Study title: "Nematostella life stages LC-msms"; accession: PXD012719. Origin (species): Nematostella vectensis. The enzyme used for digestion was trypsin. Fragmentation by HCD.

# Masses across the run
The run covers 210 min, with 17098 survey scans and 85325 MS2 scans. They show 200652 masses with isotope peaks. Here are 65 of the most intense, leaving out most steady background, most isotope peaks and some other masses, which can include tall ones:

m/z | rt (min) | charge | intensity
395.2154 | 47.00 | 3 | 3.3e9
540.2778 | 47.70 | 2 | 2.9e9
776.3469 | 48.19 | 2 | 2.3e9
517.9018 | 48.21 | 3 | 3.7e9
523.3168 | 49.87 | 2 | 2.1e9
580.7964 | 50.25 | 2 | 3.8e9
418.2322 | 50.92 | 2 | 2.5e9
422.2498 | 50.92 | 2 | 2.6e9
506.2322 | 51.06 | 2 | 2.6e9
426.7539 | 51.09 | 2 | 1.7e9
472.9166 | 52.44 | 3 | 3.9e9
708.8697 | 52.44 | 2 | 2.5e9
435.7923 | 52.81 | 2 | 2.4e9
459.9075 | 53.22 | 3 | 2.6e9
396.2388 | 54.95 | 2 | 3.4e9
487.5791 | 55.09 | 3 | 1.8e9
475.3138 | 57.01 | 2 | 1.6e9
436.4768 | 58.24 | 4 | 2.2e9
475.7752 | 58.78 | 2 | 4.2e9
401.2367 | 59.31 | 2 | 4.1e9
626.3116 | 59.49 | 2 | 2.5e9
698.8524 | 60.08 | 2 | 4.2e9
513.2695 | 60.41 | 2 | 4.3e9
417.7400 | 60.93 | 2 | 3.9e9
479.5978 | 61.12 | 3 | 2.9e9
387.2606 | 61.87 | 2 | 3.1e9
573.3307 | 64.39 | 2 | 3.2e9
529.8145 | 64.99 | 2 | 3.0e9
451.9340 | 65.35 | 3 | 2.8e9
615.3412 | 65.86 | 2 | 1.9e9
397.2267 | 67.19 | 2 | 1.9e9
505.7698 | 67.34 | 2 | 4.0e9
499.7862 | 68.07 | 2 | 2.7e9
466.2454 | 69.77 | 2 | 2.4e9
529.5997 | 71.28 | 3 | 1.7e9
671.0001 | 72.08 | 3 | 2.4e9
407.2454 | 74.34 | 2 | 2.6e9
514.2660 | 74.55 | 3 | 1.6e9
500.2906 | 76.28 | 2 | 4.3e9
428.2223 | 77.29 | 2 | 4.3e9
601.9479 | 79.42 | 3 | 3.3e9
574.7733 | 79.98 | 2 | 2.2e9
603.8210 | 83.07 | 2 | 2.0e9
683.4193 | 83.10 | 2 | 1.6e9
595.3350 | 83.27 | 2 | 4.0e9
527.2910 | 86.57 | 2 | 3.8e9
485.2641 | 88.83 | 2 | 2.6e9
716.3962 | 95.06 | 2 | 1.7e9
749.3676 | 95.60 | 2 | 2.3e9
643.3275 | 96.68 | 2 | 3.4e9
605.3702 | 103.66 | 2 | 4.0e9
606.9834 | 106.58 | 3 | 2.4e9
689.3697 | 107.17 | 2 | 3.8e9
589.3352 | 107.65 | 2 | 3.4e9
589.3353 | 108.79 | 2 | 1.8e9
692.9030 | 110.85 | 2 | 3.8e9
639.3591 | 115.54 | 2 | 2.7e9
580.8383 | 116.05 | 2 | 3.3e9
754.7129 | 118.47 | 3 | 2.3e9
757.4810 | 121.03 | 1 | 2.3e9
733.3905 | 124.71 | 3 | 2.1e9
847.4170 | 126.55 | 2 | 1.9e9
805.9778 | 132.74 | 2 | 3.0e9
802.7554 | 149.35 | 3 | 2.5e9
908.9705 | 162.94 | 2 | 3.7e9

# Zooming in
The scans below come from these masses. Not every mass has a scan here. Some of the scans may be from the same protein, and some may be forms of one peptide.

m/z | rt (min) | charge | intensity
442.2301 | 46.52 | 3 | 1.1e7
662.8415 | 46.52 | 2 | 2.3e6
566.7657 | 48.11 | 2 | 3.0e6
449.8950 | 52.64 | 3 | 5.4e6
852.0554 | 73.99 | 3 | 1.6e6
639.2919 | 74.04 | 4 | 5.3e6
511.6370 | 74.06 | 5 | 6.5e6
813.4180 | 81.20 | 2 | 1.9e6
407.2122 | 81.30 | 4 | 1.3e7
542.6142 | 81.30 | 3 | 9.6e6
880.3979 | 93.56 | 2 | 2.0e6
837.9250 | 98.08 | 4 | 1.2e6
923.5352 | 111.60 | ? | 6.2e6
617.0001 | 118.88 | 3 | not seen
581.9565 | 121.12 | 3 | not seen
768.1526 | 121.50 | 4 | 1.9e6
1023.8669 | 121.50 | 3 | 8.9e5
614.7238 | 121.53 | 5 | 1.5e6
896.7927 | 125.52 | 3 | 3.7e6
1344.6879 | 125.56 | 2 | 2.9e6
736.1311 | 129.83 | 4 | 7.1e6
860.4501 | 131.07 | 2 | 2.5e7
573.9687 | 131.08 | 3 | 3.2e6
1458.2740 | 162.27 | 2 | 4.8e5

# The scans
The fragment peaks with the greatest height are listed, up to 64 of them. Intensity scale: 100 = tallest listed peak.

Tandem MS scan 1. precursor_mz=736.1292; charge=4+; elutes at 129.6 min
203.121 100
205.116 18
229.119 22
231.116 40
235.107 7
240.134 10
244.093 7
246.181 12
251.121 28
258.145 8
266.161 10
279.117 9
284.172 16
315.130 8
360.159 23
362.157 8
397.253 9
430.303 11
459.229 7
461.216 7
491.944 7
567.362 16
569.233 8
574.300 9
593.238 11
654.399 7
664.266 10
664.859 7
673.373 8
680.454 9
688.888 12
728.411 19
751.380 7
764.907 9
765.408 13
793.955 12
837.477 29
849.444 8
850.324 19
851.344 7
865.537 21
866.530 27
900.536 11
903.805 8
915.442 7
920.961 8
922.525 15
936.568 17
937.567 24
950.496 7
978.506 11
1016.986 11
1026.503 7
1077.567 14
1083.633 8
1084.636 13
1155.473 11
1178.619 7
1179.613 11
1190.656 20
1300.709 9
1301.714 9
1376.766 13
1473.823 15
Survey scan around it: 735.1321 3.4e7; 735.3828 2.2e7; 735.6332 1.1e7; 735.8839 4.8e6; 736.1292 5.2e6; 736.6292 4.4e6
Sequence: MFDQAAADFTGISLPPEHLFVSAVLHK, 99%
Source protein: Serpin domain-containing protein (NEMVEDRAFT_v1g122048, A7SKW7)
Fragment annotation:
mz,ion
284.172,y2
397.253,y3
567.362,y5
654.399,y6
900.536,y8
1376.766,y12
688.888,y12++
1473.823,y13
491.944,y13+++
793.955,y14++
837.477,y15++
922.525,y17++
279.117,b2
593.238,b5
1155.473,b11
266.161,y2-H2O
728.411,y13-H2O++
251.121,a2
240.134,internal GIS-H2O
258.145,internal GIS
315.130,internal DQA
461.216,internal PPEH
574.300,internal PPEHL

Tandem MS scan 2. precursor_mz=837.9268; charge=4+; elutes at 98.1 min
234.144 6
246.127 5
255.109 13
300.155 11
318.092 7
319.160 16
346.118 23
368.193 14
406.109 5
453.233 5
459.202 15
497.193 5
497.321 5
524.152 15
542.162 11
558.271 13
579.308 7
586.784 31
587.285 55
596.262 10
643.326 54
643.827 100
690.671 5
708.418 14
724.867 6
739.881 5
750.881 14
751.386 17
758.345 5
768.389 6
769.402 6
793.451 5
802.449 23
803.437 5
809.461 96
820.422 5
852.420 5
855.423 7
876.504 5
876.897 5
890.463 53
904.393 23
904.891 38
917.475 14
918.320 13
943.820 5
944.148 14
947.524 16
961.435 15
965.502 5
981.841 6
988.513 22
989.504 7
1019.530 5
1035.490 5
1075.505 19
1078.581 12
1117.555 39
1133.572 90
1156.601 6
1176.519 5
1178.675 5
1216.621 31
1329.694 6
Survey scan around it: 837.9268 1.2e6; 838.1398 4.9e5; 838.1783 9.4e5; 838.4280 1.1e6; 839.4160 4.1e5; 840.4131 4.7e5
Sequence: HQEHKELSVALNNPGATNEMSIANNLFLQK isolated at M+1, 40% / another sequence or form, 60%
Source protein: Serpin domain-containing protein (NEMVEDRAFT_v1g122048, A7SKW7), if the peptide is right
Fragment annotation:
mz,ion
876.504,y7
947.524,y8
750.881,b13++
1035.490,b19++
690.671,b19+++
751.386,b13++ M+1

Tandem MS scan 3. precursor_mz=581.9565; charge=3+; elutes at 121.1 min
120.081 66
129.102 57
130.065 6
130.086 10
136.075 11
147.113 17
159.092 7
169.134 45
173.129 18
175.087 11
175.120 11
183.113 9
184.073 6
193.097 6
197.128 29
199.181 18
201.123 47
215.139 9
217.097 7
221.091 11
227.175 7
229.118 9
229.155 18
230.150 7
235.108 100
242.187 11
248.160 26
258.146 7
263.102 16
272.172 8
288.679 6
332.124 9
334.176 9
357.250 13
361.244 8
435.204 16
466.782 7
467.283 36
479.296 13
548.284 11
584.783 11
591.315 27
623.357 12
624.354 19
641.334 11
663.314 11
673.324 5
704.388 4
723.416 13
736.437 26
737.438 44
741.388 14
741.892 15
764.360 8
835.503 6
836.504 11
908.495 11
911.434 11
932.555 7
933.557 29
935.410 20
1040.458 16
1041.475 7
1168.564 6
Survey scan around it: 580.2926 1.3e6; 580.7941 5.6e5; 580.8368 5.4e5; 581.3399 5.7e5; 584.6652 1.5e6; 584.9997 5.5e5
Sequence: DFSILKEFTDIC(cam)QK, 99%
Source protein: Serpin domain-containing protein (NEMVEDRAFT_v1g122048, A7SKW7)
Fragment annotation:
mz,ion
147.113,y1
435.204,y3
548.284,y4
663.314,y5
764.360,y6
911.434,y7
1040.458,y8
1168.564,y9
584.783,y9++
641.334,y10++
741.388,y12++
263.102,b2
704.388,b6
129.102,y1-H2O
130.086,y1-NH3
258.146,y2-NH3
332.124,b3-H2O
235.108,a2
120.081,imm(F)
741.892,y12++ M+1

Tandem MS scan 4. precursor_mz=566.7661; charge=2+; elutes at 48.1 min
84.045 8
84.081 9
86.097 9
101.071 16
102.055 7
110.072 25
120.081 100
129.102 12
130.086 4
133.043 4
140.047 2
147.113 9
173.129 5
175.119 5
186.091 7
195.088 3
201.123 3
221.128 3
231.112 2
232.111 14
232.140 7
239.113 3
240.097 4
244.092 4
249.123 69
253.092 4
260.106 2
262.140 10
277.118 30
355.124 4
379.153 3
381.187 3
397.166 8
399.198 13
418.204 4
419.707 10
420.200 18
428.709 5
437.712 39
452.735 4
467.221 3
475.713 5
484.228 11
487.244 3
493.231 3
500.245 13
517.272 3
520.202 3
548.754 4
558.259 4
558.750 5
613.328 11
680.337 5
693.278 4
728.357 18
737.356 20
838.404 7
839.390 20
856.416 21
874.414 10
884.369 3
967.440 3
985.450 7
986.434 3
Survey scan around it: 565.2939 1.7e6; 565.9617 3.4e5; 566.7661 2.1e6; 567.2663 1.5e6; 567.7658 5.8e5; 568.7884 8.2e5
Sequence: FEQDLTHDK, 99%
Source protein: Serpin domain-containing protein (NEMVEDRAFT_v1g122048, A7SKW7)
Fragment annotation:
mz,ion
147.113,y1
262.140,y2
399.198,y3
500.245,y4
613.328,y5
728.357,y6
856.416,y7
428.709,y7++
985.450,y8
493.231,y8++
277.118,b2
520.202,b4
129.102,y1-H2O
130.086,y1-NH3
381.187,y3-H2O
838.404,y7-H2O
839.390,y7-NH3
419.707,y7-H2O++
420.200,y7-NH3++
967.440,y8-H2O
484.228,y8-H2O++
249.123,a2
558.259,precursor-NH3++
239.113,internal TH
244.092,internal QD
253.092,internal HD
467.221,internal DLTH
84.045,imm(E-H2O)
84.081,imm(K-NH3)
86.097,imm(L/I)
101.071,imm(Q)
102.055,imm(E)
110.072,imm(H)
120.081,imm(F)

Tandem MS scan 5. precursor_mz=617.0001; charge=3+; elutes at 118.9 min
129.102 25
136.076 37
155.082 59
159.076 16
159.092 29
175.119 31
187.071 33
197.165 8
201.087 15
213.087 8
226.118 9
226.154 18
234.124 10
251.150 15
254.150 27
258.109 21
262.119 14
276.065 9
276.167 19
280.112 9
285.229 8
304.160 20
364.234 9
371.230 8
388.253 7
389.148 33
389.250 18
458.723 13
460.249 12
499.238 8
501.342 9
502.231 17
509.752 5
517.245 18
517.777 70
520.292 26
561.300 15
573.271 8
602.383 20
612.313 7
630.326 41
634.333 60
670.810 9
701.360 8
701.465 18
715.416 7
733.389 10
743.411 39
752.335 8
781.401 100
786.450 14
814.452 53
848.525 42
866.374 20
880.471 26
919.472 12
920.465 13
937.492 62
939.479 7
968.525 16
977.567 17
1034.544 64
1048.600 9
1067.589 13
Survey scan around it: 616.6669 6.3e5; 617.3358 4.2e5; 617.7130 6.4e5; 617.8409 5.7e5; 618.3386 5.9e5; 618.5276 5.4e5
Sequence: KIC(cam)DLIAPGVFNMLTR isolated at M+1, 99%
Source protein: Serpin domain-containing protein (NEMVEDRAFT_v1g122048, A7SKW7)
Fragment annotation:
mz,ion
175.119,y1
276.167,y2
389.250,y3
520.292,y4
634.333,y5
781.401,y6
880.471,y7
937.492,y8
1034.544,y9
517.777,y9++
517.245,b4
630.326,b5
743.411,b6
814.452,b7
968.525,b9
1067.589,b10
920.465,y8-NH3
460.249,y8-H2O++
499.238,b4-H2O
612.313,b5-H2O
715.416,a6
786.450,a7
155.082,internal PG
226.118,internal APG
234.124,internal FN-CO
254.150,internal PGV
262.119,internal FN
276.065,internal C(cam)D
389.148,internal IC(cam)D
502.231,internal IC(cam)DL

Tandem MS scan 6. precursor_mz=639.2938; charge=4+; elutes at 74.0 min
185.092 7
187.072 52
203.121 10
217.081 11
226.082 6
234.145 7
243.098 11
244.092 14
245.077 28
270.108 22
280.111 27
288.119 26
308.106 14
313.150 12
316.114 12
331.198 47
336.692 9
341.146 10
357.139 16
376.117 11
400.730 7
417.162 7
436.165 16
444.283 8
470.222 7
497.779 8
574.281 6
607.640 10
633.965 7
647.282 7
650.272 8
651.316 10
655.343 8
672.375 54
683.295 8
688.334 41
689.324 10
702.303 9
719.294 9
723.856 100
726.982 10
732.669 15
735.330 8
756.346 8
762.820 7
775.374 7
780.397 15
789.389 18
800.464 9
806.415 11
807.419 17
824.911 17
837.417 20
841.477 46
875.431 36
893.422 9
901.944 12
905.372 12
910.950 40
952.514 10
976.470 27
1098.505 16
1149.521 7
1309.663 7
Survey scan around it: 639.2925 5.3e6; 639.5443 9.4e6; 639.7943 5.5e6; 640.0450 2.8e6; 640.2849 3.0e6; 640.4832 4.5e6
Sequence: GETADEMATAMHWEGHKPMLPSK, 99%
Source protein: Serpin domain-containing protein (NEMVEDRAFT_v1g122048, A7SKW7)
Fragment annotation:
mz,ion
234.145,y2
331.198,y3
444.283,y4
672.375,y6
336.692,y6++
800.464,y7
497.779,y9++
1309.663,y11
655.343,y11++
789.389,y13++
824.911,y14++
875.431,y15++
910.950,y16++
607.640,y16+++
976.470,y17++
651.316,y17+++
1098.505,y19++
732.669,y19+++
756.346,y20+++
187.072,b2
288.119,b3
901.944,y16-H2O++
270.108,b3-H2O
341.146,b4-H2O
185.092,internal PS
217.081,internal DE-CO
245.077,internal DE
316.114,internal ADE
376.117,internal DEM
417.162,internal ETAD

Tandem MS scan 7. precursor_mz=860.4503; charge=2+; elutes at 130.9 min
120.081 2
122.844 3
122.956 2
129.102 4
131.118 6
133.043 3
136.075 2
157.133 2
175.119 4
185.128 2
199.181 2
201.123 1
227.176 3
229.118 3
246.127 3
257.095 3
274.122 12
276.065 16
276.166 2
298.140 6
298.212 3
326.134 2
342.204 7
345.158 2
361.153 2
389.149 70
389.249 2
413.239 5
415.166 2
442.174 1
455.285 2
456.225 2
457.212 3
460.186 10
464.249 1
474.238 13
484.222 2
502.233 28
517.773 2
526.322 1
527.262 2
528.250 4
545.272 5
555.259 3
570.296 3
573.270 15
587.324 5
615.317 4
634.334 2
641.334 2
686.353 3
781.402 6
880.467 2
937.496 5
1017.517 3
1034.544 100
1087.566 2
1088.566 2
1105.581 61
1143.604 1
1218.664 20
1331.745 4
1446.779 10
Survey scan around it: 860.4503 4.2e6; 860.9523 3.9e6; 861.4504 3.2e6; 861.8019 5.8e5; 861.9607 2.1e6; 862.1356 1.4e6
Sequence: IC(cam)DLIAPGVFNMLTR, 99%
Source protein: Serpin domain-containing protein (NEMVEDRAFT_v1g122048, A7SKW7)
Fragment annotation:
mz,ion
175.119,y1
276.166,y2
389.249,y3
634.334,y5
781.402,y6
880.467,y7
937.496,y8
1034.544,y9
517.773,y9++
1105.581,y10
1218.664,y11
1331.745,y12
1446.779,y13
274.122,b2
389.149,b3
502.233,b4
615.317,b5
686.353,b6
1017.517,y9-NH3
1087.566,y10-H2O
1088.566,y10-NH3
484.222,b4-H2O
246.127,a2
361.153,a3
474.238,a4
587.324,a5
157.133,internal IA-CO
185.128,internal IA
199.181,internal LI-CO
201.123,internal DL-CO
227.176,internal LI
229.118,internal DL
276.065,internal C(cam)D
298.212,internal LIA
342.204,internal DLI
413.239,internal DLIA
120.081,imm(F)
133.043,imm(C(cam))

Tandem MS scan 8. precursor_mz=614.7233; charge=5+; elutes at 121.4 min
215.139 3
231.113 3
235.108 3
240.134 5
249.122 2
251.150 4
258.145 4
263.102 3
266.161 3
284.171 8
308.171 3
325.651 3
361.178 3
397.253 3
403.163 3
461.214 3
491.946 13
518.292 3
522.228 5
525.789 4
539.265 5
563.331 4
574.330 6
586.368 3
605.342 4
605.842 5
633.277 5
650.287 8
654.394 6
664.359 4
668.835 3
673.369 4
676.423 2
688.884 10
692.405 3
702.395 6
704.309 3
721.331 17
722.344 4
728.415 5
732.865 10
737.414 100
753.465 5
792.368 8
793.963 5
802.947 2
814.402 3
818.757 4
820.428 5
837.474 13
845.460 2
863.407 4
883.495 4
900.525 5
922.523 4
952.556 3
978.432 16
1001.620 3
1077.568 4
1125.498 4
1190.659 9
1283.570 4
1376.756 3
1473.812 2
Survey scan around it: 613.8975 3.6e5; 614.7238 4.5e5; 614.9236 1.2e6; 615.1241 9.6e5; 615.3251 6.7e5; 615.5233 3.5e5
Against scan 1, the neutral mass is about 128.09 Da heavier. The peaks in common include scan 1's y8, y12, y12++, y13, y13+++, y14++, y15++ and y17++. Shifted by that mass: scan 1's b5 to 721.331 (b6 here), b11 to 1283.570 (b12 here).
Sequence: KMFDQAAADFTGISLPPEHLFVSAVLHK, 99%
Source protein: Serpin domain-containing protein (NEMVEDRAFT_v1g122048, A7SKW7)
Fragment annotation:
mz,ion
284.171,y2
397.253,y3
654.394,y6
753.465,y7
900.525,y8
1376.756,y12
688.884,y12++
1473.812,y13
737.414,y13++
491.946,y13+++
793.963,y14++
837.474,y15++
922.523,y17++
522.228,b4
650.287,b5
325.651,b5++
721.331,b6
792.368,b7
863.407,b8
978.432,b9
1125.498,b10
1283.570,b12
266.161,y2-H2O
883.495,y8-NH3
728.415,y13-H2O++
633.277,b5-NH3
704.309,b6-NH3
231.113,internal FT-H2O
235.108,internal FD-CO
240.134,internal GIS-H2O
249.122,internal FT
251.150,internal HL
258.145,internal GIS
263.102,internal FD
461.214,internal PPEH

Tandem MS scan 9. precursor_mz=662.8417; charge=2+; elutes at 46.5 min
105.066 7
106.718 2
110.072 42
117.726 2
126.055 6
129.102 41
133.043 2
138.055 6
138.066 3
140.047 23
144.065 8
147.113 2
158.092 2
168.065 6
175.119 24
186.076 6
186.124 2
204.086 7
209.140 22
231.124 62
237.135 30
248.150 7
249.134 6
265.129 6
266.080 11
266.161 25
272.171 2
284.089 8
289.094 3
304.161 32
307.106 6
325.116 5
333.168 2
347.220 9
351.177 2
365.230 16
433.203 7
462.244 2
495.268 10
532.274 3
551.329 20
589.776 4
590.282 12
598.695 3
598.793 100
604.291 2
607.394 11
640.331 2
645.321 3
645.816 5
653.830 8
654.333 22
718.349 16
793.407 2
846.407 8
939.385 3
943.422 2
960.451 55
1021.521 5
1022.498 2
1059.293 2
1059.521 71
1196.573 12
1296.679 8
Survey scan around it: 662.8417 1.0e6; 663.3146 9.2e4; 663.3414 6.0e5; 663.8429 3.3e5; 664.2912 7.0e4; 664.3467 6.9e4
Sequence: KHVNQWVEER, 99%
Source protein: Serpin domain-containing protein (NEMVEDRAFT_v1g122048, A7SKW7)
Fragment annotation:
mz,ion
175.119,y1
304.161,y2
433.203,y3
532.274,y4
718.349,y5
846.407,y6
960.451,y7
1059.521,y8
1196.573,y9
598.793,y9++
266.161,b2
365.230,b3
793.407,b6
1021.521,b8
158.092,y1-NH3
943.422,y7-NH3
590.282,y9-NH3++
248.150,b2-H2O
249.134,b2-NH3
347.220,b3-H2O
462.244,b4-NH3
653.830,precursor-H2O++
654.333,precursor-NH3++
209.140,internal HV-CO
237.135,internal HV
351.177,internal HVN
110.072,imm(H)

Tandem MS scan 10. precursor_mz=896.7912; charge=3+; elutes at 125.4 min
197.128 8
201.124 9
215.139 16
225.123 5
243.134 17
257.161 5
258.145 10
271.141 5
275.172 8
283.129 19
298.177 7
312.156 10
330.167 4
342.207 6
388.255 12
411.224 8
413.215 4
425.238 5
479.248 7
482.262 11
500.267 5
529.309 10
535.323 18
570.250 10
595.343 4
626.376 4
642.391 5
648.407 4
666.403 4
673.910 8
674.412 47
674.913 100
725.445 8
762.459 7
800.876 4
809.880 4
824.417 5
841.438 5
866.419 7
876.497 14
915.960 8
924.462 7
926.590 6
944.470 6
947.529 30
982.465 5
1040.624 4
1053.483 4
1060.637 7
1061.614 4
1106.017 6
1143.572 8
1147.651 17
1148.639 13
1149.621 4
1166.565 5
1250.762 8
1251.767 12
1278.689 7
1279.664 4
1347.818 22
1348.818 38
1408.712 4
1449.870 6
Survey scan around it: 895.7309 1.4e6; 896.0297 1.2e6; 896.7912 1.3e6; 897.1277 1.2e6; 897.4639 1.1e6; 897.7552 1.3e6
Sequence: ELSVALNNPGATNEMSIANNLFLQK, 99%
Source protein: Serpin domain-containing protein (NEMVEDRAFT_v1g122048, A7SKW7)
Fragment annotation:
mz,ion
275.172,y2
388.255,y3
535.323,y4
648.407,y5
762.459,y6
876.497,y7
947.529,y8
1147.651,y10
1278.689,y11
924.462,y17++
243.134,b2
330.167,b3
500.267,b5
841.438,b8
257.161,y2-H2O
258.145,y2-NH3
915.960,y17-NH3++
225.123,b2-H2O
312.156,b3-H2O
411.224,b4-H2O
482.262,b5-H2O
595.343,b6-H2O
824.417,b8-NH3
215.139,a2
413.215,internal ALNN
570.250,internal PGATNE

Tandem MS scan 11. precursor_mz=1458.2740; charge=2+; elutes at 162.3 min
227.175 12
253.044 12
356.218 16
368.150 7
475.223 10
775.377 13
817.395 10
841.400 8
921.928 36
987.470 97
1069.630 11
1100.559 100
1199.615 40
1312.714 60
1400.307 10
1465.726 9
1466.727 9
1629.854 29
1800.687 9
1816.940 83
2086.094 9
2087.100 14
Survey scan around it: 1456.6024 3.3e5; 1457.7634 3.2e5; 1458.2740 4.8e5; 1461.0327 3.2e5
Sequence: LLELPYVDTQLSMVLVLPDETEGLAR isolated at M+1, 85% / another sequence or form, 15%
Source protein: Serpin domain-containing protein (NEMVEDRAFT_v1g122048, A7SKW7)
Fragment annotation:
mz,ion
987.470,y9
1100.559,y10
1199.615,y11
1312.714,y12
1629.854,y15
227.175,b2
356.218,b3

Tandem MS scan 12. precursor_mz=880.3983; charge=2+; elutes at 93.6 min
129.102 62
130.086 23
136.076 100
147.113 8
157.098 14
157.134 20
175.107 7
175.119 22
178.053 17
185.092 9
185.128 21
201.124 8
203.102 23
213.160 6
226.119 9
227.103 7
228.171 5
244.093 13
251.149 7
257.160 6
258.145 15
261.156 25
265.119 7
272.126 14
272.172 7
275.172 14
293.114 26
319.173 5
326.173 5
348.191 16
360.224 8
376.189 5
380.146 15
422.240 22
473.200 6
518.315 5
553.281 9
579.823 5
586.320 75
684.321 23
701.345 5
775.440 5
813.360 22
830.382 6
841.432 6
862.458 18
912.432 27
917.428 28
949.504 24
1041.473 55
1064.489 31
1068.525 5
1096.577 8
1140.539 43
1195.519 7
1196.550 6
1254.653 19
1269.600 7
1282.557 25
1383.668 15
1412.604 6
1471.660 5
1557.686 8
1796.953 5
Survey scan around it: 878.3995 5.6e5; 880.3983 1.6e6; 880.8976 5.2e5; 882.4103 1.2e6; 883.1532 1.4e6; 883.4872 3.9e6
Sequence: TTSSNEVEVEMMFQK, 99%
Source protein: Serpin domain-containing protein (NEMVEDRAFT_v1g122048, A7SKW7)
Fragment annotation:
mz,ion
147.113,y1
275.172,y2
422.240,y3
553.281,y4
684.321,y5
813.360,y6
912.432,y7
1041.473,y8
1140.539,y9
1557.686,y13
203.102,b2
129.102,y1-H2O
130.086,y1-NH3
257.160,y2-H2O
258.145,y2-NH3
185.092,b2-H2O
272.126,b3-H2O
473.200,b5-H2O
175.107,a2

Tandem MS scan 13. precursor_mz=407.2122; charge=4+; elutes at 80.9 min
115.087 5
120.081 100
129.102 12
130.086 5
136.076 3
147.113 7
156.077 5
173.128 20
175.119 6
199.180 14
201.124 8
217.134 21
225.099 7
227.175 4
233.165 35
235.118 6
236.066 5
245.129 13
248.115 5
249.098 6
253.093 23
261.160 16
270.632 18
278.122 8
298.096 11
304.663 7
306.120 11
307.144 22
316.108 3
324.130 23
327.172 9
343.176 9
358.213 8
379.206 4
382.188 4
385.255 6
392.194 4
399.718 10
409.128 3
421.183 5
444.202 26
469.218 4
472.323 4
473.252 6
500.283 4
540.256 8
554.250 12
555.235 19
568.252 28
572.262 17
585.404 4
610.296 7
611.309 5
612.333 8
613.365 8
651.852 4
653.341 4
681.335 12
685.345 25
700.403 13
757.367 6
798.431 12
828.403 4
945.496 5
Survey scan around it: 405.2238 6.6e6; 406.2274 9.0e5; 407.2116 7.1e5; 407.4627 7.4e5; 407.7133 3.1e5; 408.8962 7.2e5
Sequence: ADHPFLFLIQHC(cam)K, 99%
Source protein: Serpin domain-containing protein (NEMVEDRAFT_v1g122048, A7SKW7)
Fragment annotation:
mz,ion
147.113,y1
307.144,y2
444.202,y3
572.262,y4
685.345,y5
343.176,y5++
798.431,y6
399.718,y6++
945.496,y7
473.252,y7++
651.852,y10++
324.130,b3
421.183,b4
568.252,b5
681.335,b6
828.403,b7
129.102,y1-H2O
130.086,y1-NH3
554.250,y4-H2O
555.235,y4-NH3
278.122,y4-NH3++
306.120,b3-H2O
540.256,a5
653.341,a6
199.180,internal LI-CO
217.134,internal PF-CO
225.099,internal DH-CO
227.175,internal LI
233.165,internal FL-CO
235.118,internal HP
245.129,internal PF
253.093,internal DH
261.160,internal FL
298.096,internal HC(cam)
358.213,internal PFL
379.206,internal IQH
382.188,internal HPF
120.081,imm(F)

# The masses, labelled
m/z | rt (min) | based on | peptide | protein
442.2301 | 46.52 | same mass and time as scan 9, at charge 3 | KHVNQWVEER | Serpin domain-containing protein (A7SKW7)
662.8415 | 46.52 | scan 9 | KHVNQWVEER | Serpin domain-containing protein (A7SKW7)
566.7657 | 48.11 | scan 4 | FEQDLTHDK | Serpin domain-containing protein (A7SKW7)
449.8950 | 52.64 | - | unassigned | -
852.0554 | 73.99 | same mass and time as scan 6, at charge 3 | GETADEMATAMHWEGHKPMLPSK | Serpin domain-containing protein (A7SKW7)
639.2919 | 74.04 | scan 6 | GETADEMATAMHWEGHKPMLPSK | Serpin domain-containing protein (A7SKW7)
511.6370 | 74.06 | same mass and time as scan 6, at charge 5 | GETADEMATAMHWEGHKPMLPSK | Serpin domain-containing protein (A7SKW7)
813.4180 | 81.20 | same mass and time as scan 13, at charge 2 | ADHPFLFLIQHC(cam)K | Serpin domain-containing protein (A7SKW7)
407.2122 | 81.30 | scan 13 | ADHPFLFLIQHC(cam)K | Serpin domain-containing protein (A7SKW7)
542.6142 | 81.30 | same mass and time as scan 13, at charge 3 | ADHPFLFLIQHC(cam)K | Serpin domain-containing protein (A7SKW7)
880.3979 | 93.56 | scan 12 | TTSSNEVEVEMMFQK | Serpin domain-containing protein (A7SKW7)
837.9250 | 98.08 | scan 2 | HQEHKELSVALNNPGATNEMSIANNLFLQK isolated at M+1 (only a guess) | Serpin domain-containing protein (A7SKW7), if the peptide is right
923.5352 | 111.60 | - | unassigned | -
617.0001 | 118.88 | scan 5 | KIC(cam)DLIAPGVFNMLTR isolated at M+1 | Serpin domain-containing protein (A7SKW7)
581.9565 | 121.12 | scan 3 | DFSILKEFTDIC(cam)QK | Serpin domain-containing protein (A7SKW7)
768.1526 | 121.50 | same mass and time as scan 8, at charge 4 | KMFDQAAADFTGISLPPEHLFVSAVLHK | Serpin domain-containing protein (A7SKW7)
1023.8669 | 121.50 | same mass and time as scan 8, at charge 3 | KMFDQAAADFTGISLPPEHLFVSAVLHK | Serpin domain-containing protein (A7SKW7)
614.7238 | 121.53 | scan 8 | KMFDQAAADFTGISLPPEHLFVSAVLHK | Serpin domain-containing protein (A7SKW7)
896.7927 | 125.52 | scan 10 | ELSVALNNPGATNEMSIANNLFLQK | Serpin domain-containing protein (A7SKW7)
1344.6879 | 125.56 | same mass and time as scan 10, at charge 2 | ELSVALNNPGATNEMSIANNLFLQK | Serpin domain-containing protein (A7SKW7)
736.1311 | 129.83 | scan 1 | MFDQAAADFTGISLPPEHLFVSAVLHK | Serpin domain-containing protein (A7SKW7)
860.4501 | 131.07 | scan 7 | IC(cam)DLIAPGVFNMLTR | Serpin domain-containing protein (A7SKW7)
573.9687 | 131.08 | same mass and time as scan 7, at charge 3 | IC(cam)DLIAPGVFNMLTR | Serpin domain-containing protein (A7SKW7)
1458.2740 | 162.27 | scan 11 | LLELPYVDTQLSMVLVLPDETEGLAR isolated at M+1 | Serpin domain-containing protein (A7SKW7)

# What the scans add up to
- Scans 1, 3, 4, 5, 6, 7, 8, 9, 10, 11, 12 and 13: 12 peptides of Serpin domain-containing protein (NEMVEDRAFT_v1g122048, A7SKW7). These scans cover residues 37-59, 65-103, 123-132, 136-151, 180-194, 209-243, 285-312 and 347-359 of its 374 residues. Scan 2 may belong here too.